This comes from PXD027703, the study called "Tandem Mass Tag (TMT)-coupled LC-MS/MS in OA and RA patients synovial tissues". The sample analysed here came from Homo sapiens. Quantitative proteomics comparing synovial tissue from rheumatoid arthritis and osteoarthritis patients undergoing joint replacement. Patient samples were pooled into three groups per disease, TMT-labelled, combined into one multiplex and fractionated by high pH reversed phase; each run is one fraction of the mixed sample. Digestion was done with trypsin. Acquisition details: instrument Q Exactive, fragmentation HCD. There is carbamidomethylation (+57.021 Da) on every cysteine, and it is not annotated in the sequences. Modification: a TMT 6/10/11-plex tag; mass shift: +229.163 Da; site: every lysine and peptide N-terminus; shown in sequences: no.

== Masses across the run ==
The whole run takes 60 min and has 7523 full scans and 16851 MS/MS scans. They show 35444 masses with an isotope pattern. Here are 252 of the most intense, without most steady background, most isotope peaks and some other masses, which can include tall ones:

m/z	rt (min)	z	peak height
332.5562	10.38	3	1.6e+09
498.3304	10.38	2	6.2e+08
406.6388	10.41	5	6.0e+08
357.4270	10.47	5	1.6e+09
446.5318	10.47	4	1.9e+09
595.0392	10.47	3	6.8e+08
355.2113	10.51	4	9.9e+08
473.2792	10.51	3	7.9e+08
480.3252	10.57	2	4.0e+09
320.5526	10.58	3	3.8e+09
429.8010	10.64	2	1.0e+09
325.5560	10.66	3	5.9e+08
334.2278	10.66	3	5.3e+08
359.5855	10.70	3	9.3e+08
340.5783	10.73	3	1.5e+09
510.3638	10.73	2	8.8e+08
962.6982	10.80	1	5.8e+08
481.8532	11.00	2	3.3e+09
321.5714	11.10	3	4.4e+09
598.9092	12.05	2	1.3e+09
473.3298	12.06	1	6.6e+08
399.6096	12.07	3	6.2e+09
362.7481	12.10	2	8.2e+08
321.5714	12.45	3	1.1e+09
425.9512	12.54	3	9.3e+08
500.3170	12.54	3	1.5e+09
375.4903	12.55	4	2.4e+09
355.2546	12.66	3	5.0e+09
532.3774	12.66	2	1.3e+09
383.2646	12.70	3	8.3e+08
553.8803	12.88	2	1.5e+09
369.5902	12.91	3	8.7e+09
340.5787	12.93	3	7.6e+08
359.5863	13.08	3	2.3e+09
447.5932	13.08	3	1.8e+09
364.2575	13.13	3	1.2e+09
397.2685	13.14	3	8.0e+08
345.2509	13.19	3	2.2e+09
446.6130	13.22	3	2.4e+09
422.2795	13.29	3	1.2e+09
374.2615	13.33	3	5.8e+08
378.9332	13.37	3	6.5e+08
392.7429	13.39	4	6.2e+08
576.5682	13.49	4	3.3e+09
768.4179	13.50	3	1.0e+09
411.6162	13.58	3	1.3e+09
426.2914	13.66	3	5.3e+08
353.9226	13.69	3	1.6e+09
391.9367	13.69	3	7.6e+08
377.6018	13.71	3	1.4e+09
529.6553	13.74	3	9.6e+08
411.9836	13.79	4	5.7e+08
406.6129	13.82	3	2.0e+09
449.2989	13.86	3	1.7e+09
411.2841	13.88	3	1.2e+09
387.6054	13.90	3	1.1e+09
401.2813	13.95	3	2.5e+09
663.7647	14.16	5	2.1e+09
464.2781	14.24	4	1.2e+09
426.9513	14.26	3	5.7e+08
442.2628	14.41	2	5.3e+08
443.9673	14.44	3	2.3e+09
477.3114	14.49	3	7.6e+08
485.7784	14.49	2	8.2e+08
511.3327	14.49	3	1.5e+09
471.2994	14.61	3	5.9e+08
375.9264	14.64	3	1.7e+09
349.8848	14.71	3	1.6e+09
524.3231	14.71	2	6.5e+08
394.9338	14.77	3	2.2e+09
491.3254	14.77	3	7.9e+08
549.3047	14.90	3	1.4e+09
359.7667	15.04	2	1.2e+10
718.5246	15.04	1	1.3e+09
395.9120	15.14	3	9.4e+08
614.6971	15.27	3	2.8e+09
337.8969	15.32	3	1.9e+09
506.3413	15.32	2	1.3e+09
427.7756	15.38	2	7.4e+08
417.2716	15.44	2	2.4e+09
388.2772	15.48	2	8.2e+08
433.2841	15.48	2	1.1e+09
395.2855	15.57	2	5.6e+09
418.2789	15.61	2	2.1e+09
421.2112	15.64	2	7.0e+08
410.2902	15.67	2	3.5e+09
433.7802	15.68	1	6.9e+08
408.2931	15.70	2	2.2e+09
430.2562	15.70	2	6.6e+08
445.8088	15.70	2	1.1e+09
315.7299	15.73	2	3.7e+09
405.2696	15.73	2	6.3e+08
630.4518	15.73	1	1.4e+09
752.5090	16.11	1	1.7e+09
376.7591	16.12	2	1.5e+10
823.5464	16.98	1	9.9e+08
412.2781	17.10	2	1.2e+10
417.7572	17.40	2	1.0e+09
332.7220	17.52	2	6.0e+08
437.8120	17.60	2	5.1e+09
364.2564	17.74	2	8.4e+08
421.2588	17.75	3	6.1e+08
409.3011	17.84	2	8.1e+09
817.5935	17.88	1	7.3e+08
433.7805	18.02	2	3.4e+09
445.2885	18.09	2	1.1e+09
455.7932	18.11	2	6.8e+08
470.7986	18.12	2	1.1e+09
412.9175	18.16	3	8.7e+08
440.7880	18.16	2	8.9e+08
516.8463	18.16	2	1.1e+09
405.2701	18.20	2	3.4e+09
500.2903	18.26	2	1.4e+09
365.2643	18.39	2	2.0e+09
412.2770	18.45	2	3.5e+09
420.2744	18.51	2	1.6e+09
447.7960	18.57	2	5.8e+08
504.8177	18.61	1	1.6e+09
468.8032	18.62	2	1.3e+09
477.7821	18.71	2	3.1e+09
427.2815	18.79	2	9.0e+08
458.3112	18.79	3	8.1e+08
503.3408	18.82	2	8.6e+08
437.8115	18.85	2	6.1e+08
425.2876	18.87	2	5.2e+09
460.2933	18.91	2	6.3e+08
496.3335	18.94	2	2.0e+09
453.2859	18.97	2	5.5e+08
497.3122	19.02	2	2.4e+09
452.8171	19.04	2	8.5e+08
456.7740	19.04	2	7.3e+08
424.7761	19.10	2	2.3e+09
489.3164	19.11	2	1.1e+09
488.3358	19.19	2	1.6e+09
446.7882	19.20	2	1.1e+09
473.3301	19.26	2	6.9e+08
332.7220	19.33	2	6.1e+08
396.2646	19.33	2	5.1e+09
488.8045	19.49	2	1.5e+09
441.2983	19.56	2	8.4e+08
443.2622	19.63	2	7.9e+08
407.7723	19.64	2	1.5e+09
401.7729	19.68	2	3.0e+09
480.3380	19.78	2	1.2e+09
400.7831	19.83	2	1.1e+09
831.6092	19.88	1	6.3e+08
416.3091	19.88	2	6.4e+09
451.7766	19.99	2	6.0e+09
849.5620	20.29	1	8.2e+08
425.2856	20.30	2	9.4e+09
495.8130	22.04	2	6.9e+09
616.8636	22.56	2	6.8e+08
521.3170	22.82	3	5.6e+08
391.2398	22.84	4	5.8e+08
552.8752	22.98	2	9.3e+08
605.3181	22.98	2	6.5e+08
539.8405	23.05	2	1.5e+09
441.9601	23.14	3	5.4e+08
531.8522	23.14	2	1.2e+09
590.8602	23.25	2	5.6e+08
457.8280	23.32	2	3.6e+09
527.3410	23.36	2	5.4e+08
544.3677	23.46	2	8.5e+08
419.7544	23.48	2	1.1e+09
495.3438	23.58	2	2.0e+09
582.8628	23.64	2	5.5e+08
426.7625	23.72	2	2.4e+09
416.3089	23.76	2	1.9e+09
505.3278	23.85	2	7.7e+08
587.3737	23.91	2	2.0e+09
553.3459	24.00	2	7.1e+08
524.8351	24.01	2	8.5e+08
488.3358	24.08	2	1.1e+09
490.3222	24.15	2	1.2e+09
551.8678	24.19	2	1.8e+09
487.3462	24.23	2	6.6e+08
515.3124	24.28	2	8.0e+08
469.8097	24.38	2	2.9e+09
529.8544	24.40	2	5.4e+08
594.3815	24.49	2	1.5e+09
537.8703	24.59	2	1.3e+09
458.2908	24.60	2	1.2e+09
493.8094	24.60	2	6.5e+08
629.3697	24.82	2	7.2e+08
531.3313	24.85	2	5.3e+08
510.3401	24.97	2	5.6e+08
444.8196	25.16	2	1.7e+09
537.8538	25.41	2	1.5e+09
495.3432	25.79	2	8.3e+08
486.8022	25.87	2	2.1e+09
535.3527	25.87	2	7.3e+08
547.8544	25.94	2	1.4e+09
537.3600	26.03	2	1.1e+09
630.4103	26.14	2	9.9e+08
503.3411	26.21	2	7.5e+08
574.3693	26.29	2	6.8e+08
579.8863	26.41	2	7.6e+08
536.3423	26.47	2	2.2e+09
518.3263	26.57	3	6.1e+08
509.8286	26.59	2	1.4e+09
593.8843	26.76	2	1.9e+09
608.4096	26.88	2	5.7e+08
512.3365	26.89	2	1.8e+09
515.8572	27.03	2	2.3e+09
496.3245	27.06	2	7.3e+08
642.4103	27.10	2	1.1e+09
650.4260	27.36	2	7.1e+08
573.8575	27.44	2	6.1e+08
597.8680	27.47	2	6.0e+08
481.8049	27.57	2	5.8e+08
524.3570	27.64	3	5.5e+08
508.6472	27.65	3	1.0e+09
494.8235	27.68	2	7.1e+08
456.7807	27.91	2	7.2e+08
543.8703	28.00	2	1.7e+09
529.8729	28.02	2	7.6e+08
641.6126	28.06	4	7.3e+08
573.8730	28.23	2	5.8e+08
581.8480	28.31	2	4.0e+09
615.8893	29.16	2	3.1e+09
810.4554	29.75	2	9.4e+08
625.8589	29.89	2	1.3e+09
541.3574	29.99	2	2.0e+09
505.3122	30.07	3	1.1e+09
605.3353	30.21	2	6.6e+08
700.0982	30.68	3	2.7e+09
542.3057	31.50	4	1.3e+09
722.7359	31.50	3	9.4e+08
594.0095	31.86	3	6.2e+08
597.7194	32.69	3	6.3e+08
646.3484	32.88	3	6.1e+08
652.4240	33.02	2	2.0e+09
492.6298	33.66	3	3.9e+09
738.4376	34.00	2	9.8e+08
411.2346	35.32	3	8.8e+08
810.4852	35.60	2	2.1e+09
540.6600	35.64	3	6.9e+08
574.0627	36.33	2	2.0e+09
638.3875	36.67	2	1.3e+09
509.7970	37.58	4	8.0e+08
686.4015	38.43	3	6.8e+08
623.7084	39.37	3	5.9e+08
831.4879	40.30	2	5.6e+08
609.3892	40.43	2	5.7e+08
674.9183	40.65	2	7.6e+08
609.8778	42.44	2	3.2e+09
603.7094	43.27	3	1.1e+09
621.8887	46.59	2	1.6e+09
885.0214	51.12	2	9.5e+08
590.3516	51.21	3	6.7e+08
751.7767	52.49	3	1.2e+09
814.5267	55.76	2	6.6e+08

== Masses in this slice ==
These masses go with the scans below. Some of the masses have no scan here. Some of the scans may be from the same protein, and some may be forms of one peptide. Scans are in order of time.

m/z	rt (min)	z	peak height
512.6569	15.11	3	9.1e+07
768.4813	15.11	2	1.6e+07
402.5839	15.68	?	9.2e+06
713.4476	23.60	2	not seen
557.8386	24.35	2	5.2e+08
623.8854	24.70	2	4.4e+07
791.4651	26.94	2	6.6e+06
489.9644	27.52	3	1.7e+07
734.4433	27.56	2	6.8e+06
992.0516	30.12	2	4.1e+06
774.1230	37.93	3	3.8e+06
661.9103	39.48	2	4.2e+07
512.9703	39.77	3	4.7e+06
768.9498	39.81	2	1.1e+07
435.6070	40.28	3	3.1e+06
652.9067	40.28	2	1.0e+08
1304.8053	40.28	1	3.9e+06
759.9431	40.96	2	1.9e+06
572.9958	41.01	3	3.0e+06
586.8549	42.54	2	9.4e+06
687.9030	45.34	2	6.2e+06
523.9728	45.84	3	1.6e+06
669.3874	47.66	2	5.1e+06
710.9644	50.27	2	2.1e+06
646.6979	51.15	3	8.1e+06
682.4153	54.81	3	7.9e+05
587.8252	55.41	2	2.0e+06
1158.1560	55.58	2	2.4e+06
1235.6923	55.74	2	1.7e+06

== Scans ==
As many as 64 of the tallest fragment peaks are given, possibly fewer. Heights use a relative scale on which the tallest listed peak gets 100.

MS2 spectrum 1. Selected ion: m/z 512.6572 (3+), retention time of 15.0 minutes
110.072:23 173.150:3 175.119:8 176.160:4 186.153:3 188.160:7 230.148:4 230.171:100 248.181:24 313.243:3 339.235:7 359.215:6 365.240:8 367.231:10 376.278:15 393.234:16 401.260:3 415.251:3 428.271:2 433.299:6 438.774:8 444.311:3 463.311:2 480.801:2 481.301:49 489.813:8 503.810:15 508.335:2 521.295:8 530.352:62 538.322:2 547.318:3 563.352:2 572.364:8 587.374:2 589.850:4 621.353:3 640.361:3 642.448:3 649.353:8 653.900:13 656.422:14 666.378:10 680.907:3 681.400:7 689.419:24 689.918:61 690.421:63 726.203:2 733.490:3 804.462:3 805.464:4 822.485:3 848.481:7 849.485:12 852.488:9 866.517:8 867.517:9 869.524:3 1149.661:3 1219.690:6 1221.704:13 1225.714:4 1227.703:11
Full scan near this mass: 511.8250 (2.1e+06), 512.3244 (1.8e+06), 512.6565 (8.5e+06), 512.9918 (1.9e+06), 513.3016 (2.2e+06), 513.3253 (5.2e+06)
Peak labels: 230.171 -> intact tag; 530.352 -> y3; 393.234 -> b1; 503.810 -> b4²⁺; 376.278 -> y1; 365.240 -> a1; 649.353 -> b3; 572.364 -> y6²⁺; 521.295 -> b2; 433.299 -> y2; 444.311 -> y4²⁺; 621.353 -> a3; 508.335 -> y5²⁺
Assignment: YQQKPGK [very high, 99%]

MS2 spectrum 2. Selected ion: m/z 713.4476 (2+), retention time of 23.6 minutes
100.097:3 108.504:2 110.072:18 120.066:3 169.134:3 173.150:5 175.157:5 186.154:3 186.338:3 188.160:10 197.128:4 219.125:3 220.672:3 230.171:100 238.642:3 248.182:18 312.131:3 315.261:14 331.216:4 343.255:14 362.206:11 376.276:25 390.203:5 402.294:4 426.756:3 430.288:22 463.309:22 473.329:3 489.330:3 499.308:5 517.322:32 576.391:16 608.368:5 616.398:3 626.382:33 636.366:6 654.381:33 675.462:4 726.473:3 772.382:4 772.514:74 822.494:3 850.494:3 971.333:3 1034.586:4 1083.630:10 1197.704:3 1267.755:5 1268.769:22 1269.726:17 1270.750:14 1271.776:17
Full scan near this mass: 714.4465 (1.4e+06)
Peak labels: 230.171 -> intact tag; 772.514 -> y5; 626.382 -> a4; 654.381 -> b4; 517.322 -> b3; 376.276 -> y1; 430.288 -> b2; 463.309 -> y2; 110.072 -> imm. H; 576.391 -> y3; 343.255 -> b1; 315.261 -> a1; 1083.630 -> y8; 636.366 -> b4-H2O; 499.308 -> b3-H2O; 197.128 -> internal PV; 675.462 -> y4; 402.294 -> a2; 312.131 -> internal SSH; 850.494 -> b6; 489.330 -> a3; 169.134 -> internal PV-CO
Assignment: LSSHPVLSK [very high, 99%]

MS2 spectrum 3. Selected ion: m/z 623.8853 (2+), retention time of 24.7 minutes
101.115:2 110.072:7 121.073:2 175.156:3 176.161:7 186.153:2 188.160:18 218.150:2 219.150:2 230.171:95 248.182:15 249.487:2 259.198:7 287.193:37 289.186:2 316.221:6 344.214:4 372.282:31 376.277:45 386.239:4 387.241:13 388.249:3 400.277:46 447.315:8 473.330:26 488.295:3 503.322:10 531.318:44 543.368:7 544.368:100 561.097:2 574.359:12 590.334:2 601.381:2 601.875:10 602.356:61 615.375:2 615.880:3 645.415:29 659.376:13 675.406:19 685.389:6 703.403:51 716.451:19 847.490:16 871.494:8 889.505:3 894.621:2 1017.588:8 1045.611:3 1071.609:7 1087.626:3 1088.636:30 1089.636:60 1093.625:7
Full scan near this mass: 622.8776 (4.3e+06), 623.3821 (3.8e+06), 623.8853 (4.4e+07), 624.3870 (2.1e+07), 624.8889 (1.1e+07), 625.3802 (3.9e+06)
Peak labels: 544.368 -> y3; 230.171 -> intact tag; 602.356 -> b4; 703.403 -> b5; 400.277 -> b2; 376.277 -> y1; 531.318 -> b3; 287.193 -> b1; 372.282 -> a2; 645.415 -> y4; 716.451 -> y5; 675.406 -> a5; 847.490 -> y6; 574.359 -> a4; 503.322 -> a3; 871.494 -> b7; 447.315 -> y2; 259.198 -> a1; 685.389 -> b5-H2O; 615.880 -> p-NH3²⁺ iso1; 615.375 -> p-NH3²⁺
Assignment: GLMATPAK [very high, 99%]

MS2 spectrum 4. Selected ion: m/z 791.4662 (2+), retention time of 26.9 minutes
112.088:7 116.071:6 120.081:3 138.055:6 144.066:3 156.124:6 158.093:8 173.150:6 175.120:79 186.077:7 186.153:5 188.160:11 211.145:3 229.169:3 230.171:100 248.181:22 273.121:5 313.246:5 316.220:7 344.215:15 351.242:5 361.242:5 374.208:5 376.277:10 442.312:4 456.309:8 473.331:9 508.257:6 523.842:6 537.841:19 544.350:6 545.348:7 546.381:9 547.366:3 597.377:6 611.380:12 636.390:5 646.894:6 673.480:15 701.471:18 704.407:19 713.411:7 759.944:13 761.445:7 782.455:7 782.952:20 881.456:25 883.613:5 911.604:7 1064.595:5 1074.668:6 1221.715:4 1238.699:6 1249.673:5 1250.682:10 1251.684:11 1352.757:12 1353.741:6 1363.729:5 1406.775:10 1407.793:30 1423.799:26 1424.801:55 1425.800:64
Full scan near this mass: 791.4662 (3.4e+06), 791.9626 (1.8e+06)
Peak labels: 230.171 -> intact tag; 175.120 -> y1; 1407.793 -> b8; 881.456 -> y7; 782.952 -> p-NH3²⁺; 537.841 -> b5²⁺; 704.407 -> b8²⁺; 701.471 -> b2; 344.215 -> b1; 673.480 -> a2; 611.380 -> b6²⁺; 158.093 -> y1-NH3; 456.309 -> b4²⁺; 316.220 -> a1; 112.088 -> imm. R-NH3; 782.455 -> p-H2O²⁺; 911.604 -> b4; 1074.668 -> b5; 1238.699 -> y8; 508.257 -> y4; 646.894 -> b7²⁺; 273.121 -> y2-NH3; 883.613 -> a4; 374.208 -> internal PLY; 120.081 -> imm. F
Assignment: NKPLYFADR [very high, 99%]

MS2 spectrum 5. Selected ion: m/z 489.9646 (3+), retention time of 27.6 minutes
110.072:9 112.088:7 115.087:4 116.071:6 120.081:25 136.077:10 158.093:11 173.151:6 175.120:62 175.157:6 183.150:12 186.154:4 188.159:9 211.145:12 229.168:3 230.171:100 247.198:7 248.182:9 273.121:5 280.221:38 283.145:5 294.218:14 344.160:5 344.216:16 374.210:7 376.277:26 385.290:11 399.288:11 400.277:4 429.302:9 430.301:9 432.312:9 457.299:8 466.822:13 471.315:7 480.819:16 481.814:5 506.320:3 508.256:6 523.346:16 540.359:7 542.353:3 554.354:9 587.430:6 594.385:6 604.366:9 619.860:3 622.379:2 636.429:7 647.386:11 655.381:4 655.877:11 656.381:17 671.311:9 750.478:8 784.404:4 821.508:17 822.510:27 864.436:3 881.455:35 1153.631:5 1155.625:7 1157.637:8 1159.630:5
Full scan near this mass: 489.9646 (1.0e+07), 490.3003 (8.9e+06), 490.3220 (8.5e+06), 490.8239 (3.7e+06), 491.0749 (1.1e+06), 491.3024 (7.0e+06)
Compared with scan 4, the neutral mass is about 114.05 Da lighter. The peaks in common include that scan's y1, y4 and y7. Moved by the same mass, divided by the ion's charge: scan 4's b2 to 587.430 (b1 here), b4²⁺ to 399.288 (b3²⁺ here), b5²⁺ to 480.819 (b4²⁺ here), b6²⁺ to 554.354 (b5²⁺ here), b8²⁺ to 647.386 (b7²⁺ here).
Peak labels: 230.171 -> intact tag; 175.120 -> y1; 881.455 -> y7; 120.081 -> imm. F; 480.819 -> b4²⁺; 294.218 -> b1²⁺; 399.288 -> b3²⁺; 647.386 -> b7²⁺; 158.093 -> y1-NH3; 136.077 -> imm. Y; 554.354 -> b5²⁺; 671.311 -> y5; 374.210 -> internal PLY; 112.088 -> imm. R-NH3; 587.430 -> b1; 508.256 -> y4; 273.121 -> y2-NH3; 344.160 -> y3-NH3; 784.404 -> y6
Assignment: KPLYFADR [very high, 99%]

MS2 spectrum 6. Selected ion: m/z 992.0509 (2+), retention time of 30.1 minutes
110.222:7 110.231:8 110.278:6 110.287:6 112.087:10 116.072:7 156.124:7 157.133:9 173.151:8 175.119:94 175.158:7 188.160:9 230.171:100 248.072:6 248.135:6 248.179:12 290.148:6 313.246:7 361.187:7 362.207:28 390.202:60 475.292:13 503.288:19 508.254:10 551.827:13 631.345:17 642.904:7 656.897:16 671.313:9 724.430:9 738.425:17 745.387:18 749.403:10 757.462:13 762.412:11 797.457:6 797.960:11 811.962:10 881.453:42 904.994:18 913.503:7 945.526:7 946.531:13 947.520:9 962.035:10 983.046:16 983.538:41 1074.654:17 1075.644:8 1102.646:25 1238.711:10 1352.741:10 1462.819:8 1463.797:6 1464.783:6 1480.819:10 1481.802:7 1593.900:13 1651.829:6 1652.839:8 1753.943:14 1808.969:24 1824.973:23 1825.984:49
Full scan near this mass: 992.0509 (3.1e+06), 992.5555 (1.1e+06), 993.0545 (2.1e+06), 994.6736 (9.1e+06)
Relative to scan 4, this peptide measures about 401.17 Da heavier. Recurring here: scan 4's y1, y4, y7 and y8. Moved by the same mass, divided by the ion's charge: that scan's b1 to 745.387 (b4 here), b2 to 1102.646 (b5 here), b4²⁺ to 656.897 (b7²⁺ here), b5²⁺ to 738.425 (b8²⁺ here), b6²⁺ to 811.962 (b9²⁺ here).
Peak labels: 230.171 -> intact tag; 175.119 -> y1; 390.202 -> b1; 881.453 -> y7; 983.538 -> p-NH3²⁺; 362.207 -> a1; 1102.646 -> b5; 1808.969 -> b11; 503.288 -> b2; 904.994 -> b11²⁺; 745.387 -> b4; 631.345 -> b3; 1074.654 -> a5; 738.425 -> b8²⁺; 656.897 -> b7²⁺; 983.046 -> p-H2O²⁺; 1593.900 -> y11; 475.292 -> a2; 797.960 -> y11²⁺ iso1; 1238.711 -> y8; 1352.741 -> y9; 1480.819 -> y10; 508.254 -> y4; 112.087 -> imm. R-NH3; 811.962 -> b9²⁺; 671.313 -> y5; 1462.819 -> y10-H2O; 361.187 -> y3; 1463.797 -> y10-NH3; 797.457 -> y11²⁺; 290.148 -> y2
Assignment: CIQNKPLYFADR [very high, 99%]

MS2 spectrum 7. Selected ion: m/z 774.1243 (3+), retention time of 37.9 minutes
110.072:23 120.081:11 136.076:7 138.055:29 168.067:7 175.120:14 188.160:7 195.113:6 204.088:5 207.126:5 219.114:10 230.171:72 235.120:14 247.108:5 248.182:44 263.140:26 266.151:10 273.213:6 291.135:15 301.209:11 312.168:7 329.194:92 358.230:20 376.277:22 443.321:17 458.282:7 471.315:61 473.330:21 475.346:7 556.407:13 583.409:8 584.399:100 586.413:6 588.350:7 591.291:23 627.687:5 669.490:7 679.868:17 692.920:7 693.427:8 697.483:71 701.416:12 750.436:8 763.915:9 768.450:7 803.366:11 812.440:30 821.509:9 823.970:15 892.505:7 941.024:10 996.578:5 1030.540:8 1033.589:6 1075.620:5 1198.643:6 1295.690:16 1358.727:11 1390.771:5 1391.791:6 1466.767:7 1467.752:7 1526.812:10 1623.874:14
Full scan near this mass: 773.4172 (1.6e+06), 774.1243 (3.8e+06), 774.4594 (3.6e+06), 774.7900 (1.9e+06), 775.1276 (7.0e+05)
Peak labels: 584.399 -> b4; 329.194 -> y3; 230.171 -> intact tag; 697.483 -> b5; 471.315 -> b3; 812.440 -> y13²⁺; 591.291 -> y5; 358.230 -> b2; 679.868 -> y10²⁺; 443.321 -> a3; 175.120 -> y1; 1623.874 -> y13; 556.407 -> a4; 1358.727 -> y10; 803.366 -> y7; 120.081 -> imm. F; 301.209 -> b1; 1526.812 -> y12; 266.151 -> internal PPA; 763.915 -> y12²⁺; 821.509 -> internal PPAPTK; 312.168 -> y3-NH3; 669.490 -> a5; 768.450 -> p-NH3³⁺; 195.113 -> internal PP; 273.213 -> a1; 996.578 -> b15²⁺
Assignment: AGLIIPPAPTKPDFDGPR [very high, 99%]

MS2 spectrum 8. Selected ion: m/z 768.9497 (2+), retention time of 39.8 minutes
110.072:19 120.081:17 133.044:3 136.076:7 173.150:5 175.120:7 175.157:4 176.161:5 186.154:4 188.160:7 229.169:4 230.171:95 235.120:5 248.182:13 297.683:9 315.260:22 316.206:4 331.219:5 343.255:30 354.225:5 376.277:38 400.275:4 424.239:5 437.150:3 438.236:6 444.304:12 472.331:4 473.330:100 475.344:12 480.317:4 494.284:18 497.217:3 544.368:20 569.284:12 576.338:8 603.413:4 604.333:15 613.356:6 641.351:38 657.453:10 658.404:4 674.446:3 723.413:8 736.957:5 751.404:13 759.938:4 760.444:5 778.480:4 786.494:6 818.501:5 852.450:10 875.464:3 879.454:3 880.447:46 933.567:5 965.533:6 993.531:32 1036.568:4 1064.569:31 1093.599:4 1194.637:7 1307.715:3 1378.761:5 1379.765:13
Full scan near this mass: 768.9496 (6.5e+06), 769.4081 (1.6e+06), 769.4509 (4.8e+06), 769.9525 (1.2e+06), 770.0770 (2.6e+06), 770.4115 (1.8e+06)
Peak labels: 473.330 -> y2; 230.171 -> intact tag; 880.447 -> b5; 376.277 -> y1; 993.531 -> b6; 1064.569 -> b7; 343.255 -> b1; 315.260 -> a1; 544.368 -> y3; 120.081 -> imm. F; 604.333 -> b3; 751.404 -> b4; 444.304 -> b2; 657.453 -> y4; 852.450 -> a5; 576.338 -> a3; 723.413 -> a4; 1194.637 -> y8; 965.533 -> a6; 786.494 -> y5; 933.567 -> y6; 760.444 -> p-NH3²⁺; 1093.599 -> y7; 1036.568 -> a7; 759.938 -> p-H2O²⁺; 437.150 -> internal CFE; 133.044 -> imm. C(cam)
Assignment: LTCFELAPK [very high, 99%]

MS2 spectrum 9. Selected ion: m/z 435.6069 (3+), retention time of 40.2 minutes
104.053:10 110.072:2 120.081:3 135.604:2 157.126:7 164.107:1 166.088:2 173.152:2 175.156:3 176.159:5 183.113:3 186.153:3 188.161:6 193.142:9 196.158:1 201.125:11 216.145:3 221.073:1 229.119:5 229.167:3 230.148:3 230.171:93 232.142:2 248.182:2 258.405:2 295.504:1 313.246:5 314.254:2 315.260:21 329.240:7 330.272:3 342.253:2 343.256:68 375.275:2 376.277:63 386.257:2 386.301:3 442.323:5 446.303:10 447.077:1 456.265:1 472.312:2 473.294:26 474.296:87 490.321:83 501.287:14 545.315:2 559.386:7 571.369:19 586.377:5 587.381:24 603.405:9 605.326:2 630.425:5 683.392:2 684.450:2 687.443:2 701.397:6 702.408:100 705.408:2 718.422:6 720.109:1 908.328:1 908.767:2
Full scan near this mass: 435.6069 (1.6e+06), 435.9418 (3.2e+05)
Peak labels: 702.408 -> b4; 230.171 -> intact tag; 474.296 -> b2; 490.321 -> y2; 343.256 -> b1; 376.277 -> y1; 473.294 -> y2-NH3; 587.381 -> b3; 315.260 -> a1; 201.125 -> internal LD-CO; 104.053 -> imm. M; 446.303 -> a2; 603.405 -> y3; 559.386 -> a3; 229.119 -> internal LD; 586.377 -> y3-NH3; 472.312 -> y2-H2O
Assignment: LMLDLNK [high, 90%]

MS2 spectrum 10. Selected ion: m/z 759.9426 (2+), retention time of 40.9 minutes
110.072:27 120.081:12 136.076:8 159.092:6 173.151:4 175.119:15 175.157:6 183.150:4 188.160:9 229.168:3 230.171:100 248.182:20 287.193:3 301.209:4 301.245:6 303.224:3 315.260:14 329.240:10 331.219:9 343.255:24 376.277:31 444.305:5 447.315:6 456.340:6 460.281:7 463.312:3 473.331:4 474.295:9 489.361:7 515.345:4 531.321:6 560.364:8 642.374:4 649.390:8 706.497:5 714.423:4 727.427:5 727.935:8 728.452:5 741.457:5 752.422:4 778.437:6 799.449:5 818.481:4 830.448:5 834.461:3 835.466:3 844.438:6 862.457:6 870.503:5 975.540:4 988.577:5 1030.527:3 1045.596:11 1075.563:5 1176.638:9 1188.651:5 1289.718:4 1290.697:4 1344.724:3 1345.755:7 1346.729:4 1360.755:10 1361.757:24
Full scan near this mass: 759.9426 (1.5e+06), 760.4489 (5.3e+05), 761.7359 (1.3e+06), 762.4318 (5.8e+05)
Peak labels: 230.171 -> intact tag; 376.277 -> y1; 343.255 -> b1; 315.260 -> a1; 1045.596 -> y7; 1176.638 -> y8; 474.295 -> b2; 649.390 -> y3; 489.361 -> y2; 531.321 -> b3; 778.437 -> y4; 870.503 -> b6; 741.457 -> b5; 988.577 -> y6; 1030.527 -> b7
Assignment: LMGPIECLK [very high, 99%]

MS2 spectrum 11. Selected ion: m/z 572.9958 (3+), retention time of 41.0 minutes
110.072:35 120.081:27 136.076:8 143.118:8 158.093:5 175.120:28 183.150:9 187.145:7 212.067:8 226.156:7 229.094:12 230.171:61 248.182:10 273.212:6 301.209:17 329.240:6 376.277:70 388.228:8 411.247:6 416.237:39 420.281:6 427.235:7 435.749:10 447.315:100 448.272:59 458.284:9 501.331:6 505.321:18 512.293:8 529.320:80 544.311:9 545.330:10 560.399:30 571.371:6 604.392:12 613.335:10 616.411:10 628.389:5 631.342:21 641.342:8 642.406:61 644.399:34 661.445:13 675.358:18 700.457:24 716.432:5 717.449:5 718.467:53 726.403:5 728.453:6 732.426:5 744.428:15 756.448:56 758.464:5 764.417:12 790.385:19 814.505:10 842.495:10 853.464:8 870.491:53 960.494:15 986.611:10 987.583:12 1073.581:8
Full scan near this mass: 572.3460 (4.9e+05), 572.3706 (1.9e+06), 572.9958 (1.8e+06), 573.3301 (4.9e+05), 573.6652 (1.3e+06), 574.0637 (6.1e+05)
Peak labels: 230.171 -> intact tag; 448.272 -> b2; 110.072 -> imm. H; 644.399 -> b4; 175.120 -> y1; 120.081 -> imm. F; 790.385 -> y6; 675.358 -> y5; 301.209 -> b1; 960.494 -> y8; 814.505 -> b6; 545.330 -> b3; 512.293 -> y4; 136.076 -> imm. Y; 1073.581 -> y9; 420.281 -> a2; 273.212 -> a1; 411.247 -> y3; 158.093 -> y1-NH3
Assignment: AFPVLGIDYTHVR [very high, 99%]

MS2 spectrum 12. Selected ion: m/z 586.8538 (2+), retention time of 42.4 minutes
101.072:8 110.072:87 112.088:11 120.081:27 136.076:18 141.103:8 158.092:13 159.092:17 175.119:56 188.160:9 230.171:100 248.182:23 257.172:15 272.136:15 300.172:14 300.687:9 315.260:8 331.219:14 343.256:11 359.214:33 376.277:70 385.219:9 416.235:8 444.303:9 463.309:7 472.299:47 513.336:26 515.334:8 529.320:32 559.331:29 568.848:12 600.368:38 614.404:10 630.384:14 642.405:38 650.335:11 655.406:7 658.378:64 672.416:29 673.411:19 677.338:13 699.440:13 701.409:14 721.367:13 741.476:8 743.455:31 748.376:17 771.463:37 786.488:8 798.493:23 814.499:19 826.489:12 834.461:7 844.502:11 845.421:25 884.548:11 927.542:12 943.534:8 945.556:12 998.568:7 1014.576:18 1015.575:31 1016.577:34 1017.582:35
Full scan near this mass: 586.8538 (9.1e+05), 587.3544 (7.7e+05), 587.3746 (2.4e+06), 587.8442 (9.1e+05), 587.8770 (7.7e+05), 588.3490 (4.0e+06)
Peak labels: 230.171 -> intact tag; 658.378 -> b3; 175.119 -> y1; 472.299 -> b2; 771.463 -> b4; 359.214 -> b1; 814.499 -> y6; 159.092 -> imm. W; 272.136 -> y2-NH3; 630.384 -> a3; 701.409 -> y5; 331.219 -> a1; 158.092 -> y1-NH3; 112.088 -> imm. R-NH3; 884.548 -> b5; 444.303 -> a2; 385.219 -> y3-NH3; 515.334 -> y4
Assignment: ELWILNR [very high, 99%]

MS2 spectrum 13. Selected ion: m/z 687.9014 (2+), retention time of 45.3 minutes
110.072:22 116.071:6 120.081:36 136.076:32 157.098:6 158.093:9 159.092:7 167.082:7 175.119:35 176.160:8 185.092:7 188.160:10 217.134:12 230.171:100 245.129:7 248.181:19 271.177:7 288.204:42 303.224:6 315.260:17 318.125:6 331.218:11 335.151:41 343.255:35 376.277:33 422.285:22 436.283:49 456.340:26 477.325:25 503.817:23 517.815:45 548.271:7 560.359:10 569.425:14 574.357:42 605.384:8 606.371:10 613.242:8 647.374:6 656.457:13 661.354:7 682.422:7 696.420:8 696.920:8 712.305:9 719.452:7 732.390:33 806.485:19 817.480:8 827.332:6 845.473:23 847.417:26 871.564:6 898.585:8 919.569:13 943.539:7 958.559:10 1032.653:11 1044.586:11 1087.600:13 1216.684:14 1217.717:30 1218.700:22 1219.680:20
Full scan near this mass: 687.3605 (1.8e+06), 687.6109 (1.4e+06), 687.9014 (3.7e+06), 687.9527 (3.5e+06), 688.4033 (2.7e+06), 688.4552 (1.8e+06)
Peak labels: 230.171 -> intact tag; 288.204 -> y2; 175.119 -> y1; 732.390 -> b5; 845.473 -> b6; 1087.600 -> b8; 331.218 -> b1; 1044.586 -> y9; 958.559 -> b7; 158.093 -> y1-NH3; 817.480 -> a6; 159.092 -> imm. W; 682.422 -> y6-H2O; 271.177 -> y2-NH3; 943.539 -> y8; 303.224 -> a1
Assignment: TTGWGILEIR [very high, 99%]
Probable co-eluting peptide: LLLSLETK/2 at m/z 687.95, with 376.277 -> y1; 456.340 -> b2; 477.325 -> y2; 569.425 -> b3; 606.371 -> y3; 656.457 -> b4; 719.452 -> y4; 806.485 -> y5; 898.585 -> b6; 919.569 -> y6; 1032.653 -> y7

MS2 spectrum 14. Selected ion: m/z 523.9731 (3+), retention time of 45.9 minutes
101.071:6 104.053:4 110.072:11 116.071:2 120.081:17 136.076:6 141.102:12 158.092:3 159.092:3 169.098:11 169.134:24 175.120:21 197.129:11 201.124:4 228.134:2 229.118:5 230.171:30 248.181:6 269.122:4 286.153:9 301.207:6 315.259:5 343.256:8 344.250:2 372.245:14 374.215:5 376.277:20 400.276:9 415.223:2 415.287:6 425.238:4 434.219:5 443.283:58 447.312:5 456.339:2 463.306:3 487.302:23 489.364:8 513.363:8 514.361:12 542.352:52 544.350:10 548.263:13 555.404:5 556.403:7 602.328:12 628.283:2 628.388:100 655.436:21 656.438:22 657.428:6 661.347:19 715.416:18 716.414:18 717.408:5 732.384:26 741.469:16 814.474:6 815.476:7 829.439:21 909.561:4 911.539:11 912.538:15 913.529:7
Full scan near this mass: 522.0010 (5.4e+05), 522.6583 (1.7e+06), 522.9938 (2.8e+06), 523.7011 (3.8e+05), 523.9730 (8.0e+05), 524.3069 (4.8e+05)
Peak labels: 628.388 -> b4; 230.171 -> intact tag; 732.384 -> y6; 829.439 -> y7; 175.120 -> y1; 661.347 -> y5; 741.469 -> b5; 548.263 -> y4; 286.153 -> y2-NH3; 400.276 -> b2; 513.363 -> b3; 343.256 -> b1; 101.071 -> imm. Q; 315.259 -> a1; 434.219 -> y3; 909.561 -> b7; 104.053 -> imm. M; 158.092 -> y1-NH3; 415.223 -> y7²⁺
Assignment: IGLDLPALNMQR [very high, 99%]

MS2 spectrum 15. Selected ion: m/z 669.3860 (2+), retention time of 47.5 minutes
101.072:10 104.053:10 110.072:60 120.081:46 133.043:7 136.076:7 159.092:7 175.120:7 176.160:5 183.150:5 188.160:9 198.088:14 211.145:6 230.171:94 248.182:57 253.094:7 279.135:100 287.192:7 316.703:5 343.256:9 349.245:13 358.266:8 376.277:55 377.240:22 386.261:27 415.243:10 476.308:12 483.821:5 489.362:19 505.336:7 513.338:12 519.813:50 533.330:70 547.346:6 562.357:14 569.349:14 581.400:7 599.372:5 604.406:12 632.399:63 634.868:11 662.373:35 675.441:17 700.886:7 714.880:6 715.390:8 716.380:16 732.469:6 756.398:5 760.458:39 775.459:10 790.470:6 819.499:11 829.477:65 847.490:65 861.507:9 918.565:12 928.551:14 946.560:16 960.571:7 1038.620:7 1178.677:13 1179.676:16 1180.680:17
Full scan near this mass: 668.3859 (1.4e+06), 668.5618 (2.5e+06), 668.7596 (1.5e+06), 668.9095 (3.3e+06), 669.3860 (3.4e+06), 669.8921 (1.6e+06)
Peak labels: 279.135 -> y2; 230.171 -> intact tag; 533.330 -> b3; 847.490 -> b6; 829.477 -> b6-H2O; 632.399 -> b4; 120.081 -> imm. F; 760.458 -> b5; 386.261 -> b2; 946.560 -> b7; 928.551 -> b7-H2O; 604.406 -> a4; 918.565 -> a7; 819.499 -> a6; 101.072 -> imm. Q; 358.266 -> a2; 136.076 -> imm. Y; 505.336 -> a3; 287.192 -> b1; 211.145 -> internal LP; 183.150 -> internal LP-CO
Assignment: GVFVQSVLPY [very high, 99%]

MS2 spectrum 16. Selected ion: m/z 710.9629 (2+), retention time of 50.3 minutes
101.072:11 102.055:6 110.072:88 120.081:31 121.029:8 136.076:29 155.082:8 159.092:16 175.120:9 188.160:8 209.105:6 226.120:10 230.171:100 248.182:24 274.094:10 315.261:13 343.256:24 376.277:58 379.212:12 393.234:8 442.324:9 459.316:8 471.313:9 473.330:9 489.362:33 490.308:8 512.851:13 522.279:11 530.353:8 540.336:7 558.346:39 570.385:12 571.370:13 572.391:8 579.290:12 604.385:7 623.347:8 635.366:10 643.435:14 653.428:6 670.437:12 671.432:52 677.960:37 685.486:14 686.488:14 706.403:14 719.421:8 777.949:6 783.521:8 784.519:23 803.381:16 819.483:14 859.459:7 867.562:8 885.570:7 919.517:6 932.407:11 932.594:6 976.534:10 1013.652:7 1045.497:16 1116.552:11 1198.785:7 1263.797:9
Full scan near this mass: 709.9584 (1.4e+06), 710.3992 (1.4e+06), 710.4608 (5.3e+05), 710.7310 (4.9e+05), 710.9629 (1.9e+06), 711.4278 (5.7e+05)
Peak labels: 230.171 -> intact tag; 376.277 -> y1; 489.362 -> y2; 136.076 -> imm. Y; 819.483 -> b5; 706.403 -> b4; 522.279 -> b2; 635.366 -> b3; 393.234 -> b1; 102.055 -> imm. E
Assignment: YELALILK [very high, 99%]
Probable co-eluting peptide: LAGSLLTQALESHAEGFR/3 at m/z 710.39, with 175.120 -> y1; 379.212 -> y3; 471.313 -> b3; 558.346 -> b4; 579.290 -> y5; 671.432 -> b5; 784.519 -> b6; 803.381 -> y7; 885.570 -> b7; 1116.552 -> y10

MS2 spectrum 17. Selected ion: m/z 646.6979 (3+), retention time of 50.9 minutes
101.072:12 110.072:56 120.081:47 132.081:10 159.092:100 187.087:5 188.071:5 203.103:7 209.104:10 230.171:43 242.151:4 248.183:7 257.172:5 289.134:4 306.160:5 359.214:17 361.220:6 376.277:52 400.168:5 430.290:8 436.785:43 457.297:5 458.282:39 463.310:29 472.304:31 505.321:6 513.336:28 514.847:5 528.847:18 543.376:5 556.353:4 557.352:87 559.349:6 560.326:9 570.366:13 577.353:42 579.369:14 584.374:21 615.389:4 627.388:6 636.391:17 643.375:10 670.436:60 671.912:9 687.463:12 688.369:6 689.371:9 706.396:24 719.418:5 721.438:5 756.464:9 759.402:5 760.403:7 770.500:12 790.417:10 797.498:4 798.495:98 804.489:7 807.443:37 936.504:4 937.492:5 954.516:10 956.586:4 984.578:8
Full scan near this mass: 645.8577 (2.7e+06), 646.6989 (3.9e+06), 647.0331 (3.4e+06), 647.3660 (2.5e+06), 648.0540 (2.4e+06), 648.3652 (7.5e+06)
Peak labels: 159.092 -> imm. W; 798.495 -> b5; 557.352 -> b3; 670.436 -> b4; 376.277 -> y1; 120.081 -> imm. F; 230.171 -> intact tag; 577.353 -> y3; 458.282 -> b2; 807.443 -> y5; 463.310 -> y2; 706.396 -> y4; 359.214 -> b1; 770.500 -> a5; 101.072 -> imm. Q; 954.516 -> y6; 790.417 -> y5-NH3; 560.326 -> y3-NH3; 689.371 -> y4-NH3; 430.290 -> a2; 984.578 -> b6; 937.492 -> y6-NH3; 242.151 -> internal LQ; 936.504 -> y6-H2O; 956.586 -> a6
Assignment: EVVLQWFTENSK [very high, 99%]

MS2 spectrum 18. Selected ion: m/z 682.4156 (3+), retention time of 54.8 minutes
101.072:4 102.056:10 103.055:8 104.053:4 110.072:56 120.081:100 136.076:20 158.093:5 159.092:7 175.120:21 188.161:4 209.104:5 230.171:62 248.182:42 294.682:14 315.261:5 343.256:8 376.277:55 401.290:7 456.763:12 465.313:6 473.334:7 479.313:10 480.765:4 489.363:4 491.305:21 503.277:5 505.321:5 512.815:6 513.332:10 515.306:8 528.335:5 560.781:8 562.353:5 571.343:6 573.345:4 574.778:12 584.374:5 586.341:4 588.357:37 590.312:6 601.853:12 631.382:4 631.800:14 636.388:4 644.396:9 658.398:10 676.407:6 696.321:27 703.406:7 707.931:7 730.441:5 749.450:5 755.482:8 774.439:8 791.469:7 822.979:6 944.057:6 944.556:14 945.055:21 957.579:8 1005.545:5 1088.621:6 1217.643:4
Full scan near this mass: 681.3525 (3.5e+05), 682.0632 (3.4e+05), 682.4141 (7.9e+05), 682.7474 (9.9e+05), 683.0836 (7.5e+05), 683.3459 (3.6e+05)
Peak labels: 230.171 -> intact tag; 175.120 -> y1; 601.853 -> b7²⁺; 658.398 -> b8²⁺; 102.056 -> imm. E; 479.313 -> b4²⁺; 343.256 -> b1; 957.579 -> y9; 401.290 -> y3; 707.931 -> b9²⁺; 822.979 -> b11²⁺; 676.407 -> p-H2O³⁺; 1088.621 -> y10; 315.261 -> a1; 158.093 -> y1-NH3; 749.450 -> b10-H2O²⁺; 573.345 -> b6²⁺; 631.382 -> y5; 104.053 -> imm. M; 101.072 -> imm. Q
Assignment: LKQEMGGIVTELIR [very high, 99%]

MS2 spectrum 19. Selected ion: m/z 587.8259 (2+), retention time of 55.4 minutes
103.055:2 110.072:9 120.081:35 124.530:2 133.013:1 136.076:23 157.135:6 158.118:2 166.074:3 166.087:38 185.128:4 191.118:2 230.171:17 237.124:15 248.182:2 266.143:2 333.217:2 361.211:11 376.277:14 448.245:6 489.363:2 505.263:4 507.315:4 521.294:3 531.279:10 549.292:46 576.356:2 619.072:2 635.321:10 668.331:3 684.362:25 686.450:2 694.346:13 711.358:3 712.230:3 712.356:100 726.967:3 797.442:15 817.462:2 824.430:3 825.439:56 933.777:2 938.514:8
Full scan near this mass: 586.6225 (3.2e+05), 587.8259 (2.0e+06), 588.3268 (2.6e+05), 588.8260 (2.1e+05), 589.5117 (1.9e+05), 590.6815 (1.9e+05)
Peak labels: 712.356 -> b4; 825.439 -> b5; 549.292 -> b3; 166.087 -> y1; 120.081 -> imm. F; 684.362 -> a4; 136.076 -> imm. Y; 230.171 -> intact tag; 237.124 -> y2; 797.442 -> a5; 694.346 -> b4-H2O; 361.211 -> b1; 531.279 -> b3-H2O; 448.245 -> b2; 157.135 -> internal LA-CO; 185.128 -> internal LA; 521.294 -> a3; 333.217 -> a1
Assignment: MSTYLLAF [very high, 99%]

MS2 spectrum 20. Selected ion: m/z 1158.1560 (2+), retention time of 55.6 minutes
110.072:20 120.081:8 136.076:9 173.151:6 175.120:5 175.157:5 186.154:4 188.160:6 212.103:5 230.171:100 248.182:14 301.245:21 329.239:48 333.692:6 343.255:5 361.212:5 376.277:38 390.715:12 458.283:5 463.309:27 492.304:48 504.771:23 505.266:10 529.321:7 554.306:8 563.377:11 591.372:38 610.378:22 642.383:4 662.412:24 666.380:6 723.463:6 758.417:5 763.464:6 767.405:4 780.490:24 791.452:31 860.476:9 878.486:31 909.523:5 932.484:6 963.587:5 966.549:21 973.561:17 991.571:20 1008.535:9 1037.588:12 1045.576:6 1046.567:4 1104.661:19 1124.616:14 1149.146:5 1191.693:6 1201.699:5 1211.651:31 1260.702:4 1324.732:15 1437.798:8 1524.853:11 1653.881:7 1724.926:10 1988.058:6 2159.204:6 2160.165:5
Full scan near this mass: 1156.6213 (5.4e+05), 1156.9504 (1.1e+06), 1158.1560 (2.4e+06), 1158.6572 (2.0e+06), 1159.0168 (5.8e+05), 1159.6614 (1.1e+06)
Peak labels: 230.171 -> intact tag; 329.239 -> b1; 492.304 -> b2; 591.372 -> b3; 376.277 -> y1; 791.452 -> b5; 878.486 -> b6; 1211.651 -> y10; 463.309 -> y2; 780.490 -> y5; 662.412 -> b4; 610.378 -> y3; 966.549 -> y7; 301.245 -> a1; 991.571 -> b7; 1104.661 -> b8; 973.561 -> b7-H2O; 1324.732 -> y11; 1124.616 -> y9; 1037.588 -> y8; 563.377 -> a3; 1524.853 -> y13; 1724.926 -> y15; 860.476 -> b6-H2O; 136.076 -> imm. Y; 120.081 -> imm. F; 554.306 -> y9-NH3²⁺; 1191.693 -> b9; 723.463 -> y4; 763.464 -> y5-NH3; 909.523 -> y6; 1149.146 -> p-H2O²⁺; 1260.702 -> b10-H2O
Assignment: VYVAESLISSAGEGLFSK [very high, 99%]

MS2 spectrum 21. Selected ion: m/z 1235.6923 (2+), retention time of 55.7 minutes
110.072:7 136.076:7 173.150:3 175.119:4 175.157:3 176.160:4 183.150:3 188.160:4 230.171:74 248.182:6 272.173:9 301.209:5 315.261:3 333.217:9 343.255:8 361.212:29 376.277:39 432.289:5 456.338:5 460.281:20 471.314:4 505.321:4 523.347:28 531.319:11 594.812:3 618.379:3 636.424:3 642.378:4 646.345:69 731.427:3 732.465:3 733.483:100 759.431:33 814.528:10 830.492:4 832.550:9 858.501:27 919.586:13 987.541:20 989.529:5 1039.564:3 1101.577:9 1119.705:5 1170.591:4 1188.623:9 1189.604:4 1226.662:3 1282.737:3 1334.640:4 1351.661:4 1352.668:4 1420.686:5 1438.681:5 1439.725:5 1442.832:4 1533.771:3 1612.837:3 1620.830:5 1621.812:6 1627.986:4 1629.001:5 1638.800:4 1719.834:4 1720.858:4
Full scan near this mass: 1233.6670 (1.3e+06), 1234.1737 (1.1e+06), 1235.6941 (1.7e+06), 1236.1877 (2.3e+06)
Peak labels: 733.483 -> y4; 230.171 -> intact tag; 646.345 -> b4; 376.277 -> y1; 759.431 -> b5; 361.212 -> b1; 523.347 -> y2; 858.501 -> b6; 460.281 -> b2; 987.541 -> b7; 919.586 -> y6; 531.319 -> b3; 1101.577 -> b8; 333.217 -> a1; 832.550 -> y5; 1188.623 -> b9; 136.076 -> imm. Y; 1621.812 -> b13-NH3; 432.289 -> a2; 1620.830 -> b13-H2O; 1119.705 -> y8; 1420.686 -> b11-H2O; 1720.858 -> b14-NH3; 1352.668 -> b10 iso1; 1334.640 -> b10-NH3; 1170.591 -> b9-H2O; 1351.661 -> b10; 1533.771 -> b12-H2O; 636.424 -> y3
Assignment: MVADLVENSYSISVPIFK [very high, 99%]

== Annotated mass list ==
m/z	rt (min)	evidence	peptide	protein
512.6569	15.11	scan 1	YQQKPGK	Immunoglobulin kappa light chain (P0DOX7) (or a close relative)
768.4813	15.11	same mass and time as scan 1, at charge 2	YQQKPGK	Immunoglobulin kappa light chain (P0DOX7) (or a close relative)
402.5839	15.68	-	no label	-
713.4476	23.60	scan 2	LSSHPVLSK	SNX5
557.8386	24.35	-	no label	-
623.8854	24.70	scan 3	GLMATPAK	MPO (or a close relative)
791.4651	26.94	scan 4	NKPLYFADR	ANXA2
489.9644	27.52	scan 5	KPLYFADR	ANXA2
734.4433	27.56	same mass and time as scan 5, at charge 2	KPLYFADR	ANXA2
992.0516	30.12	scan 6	CIQNKPLYFADR	ANXA2
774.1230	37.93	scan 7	AGLIIPPAPTKPDFDGPR	SNX5
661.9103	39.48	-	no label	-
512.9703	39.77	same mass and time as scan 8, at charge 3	LTCFELAPK	IFI16
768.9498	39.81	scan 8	LTCFELAPK	IFI16
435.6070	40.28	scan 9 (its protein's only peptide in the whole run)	LMLDLNK	HADHB (rests on one peptide)
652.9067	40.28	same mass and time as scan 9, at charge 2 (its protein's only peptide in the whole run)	LMLDLNK	HADHB (rests on one peptide)
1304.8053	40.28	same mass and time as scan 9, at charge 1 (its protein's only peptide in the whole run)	LMLDLNK	HADHB (rests on one peptide)
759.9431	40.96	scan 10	LMGPIECLK	NCKAP1L
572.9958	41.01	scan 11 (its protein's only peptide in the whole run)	AFPVLGIDYTHVR	SLC9A1 (rests on one peptide)
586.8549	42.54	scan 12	ELWILNR	ANPEP
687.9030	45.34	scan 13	TTGWGILEIR	PLBD1
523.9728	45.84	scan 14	IGLDLPALNMQR	MPO
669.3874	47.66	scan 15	GVFVQSVLPY	HSD17B12
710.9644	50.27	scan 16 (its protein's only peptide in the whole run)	YELALILK	MRPS6 (rests on one peptide)
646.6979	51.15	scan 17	EVVLQWFTENSK	ANPEP
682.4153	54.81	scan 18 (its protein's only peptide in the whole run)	LKQEMGGIVTELIR	CD82 (rests on one peptide)
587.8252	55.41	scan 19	MSTYLLAF	ANPEP
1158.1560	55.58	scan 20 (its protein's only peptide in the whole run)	VYVAESLISSAGEGLFSK	SETD7 (rests on one peptide)
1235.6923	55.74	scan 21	MVADLVENSYSISVPIFK	HDLBP

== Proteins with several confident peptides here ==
- Scans 2 and 7: 2 peptides of Sorting nexin-5 (SNX5, Q9Y5X3). These scans cover residues 86-103 and 150-158 of its 404 residues.
- Scans 3 and 14: 2 peptides of Myeloperoxidase (MPO, P05164). These scans cover residues 549-556 and 579-590 of its 745 residues. 1 of the peptides could also come from a close relative.
- Scans 4, 5 and 6: 3 peptides of Annexin A2 (ANXA2, P07355). These scans cover residues 262-273 of its 339 residues.
- Scans 12, 17 and 19: 3 peptides of Aminopeptidase N (ANPEP, P15144). These scans cover residues 275-282, 837-843 and 956-967 of its 967 residues.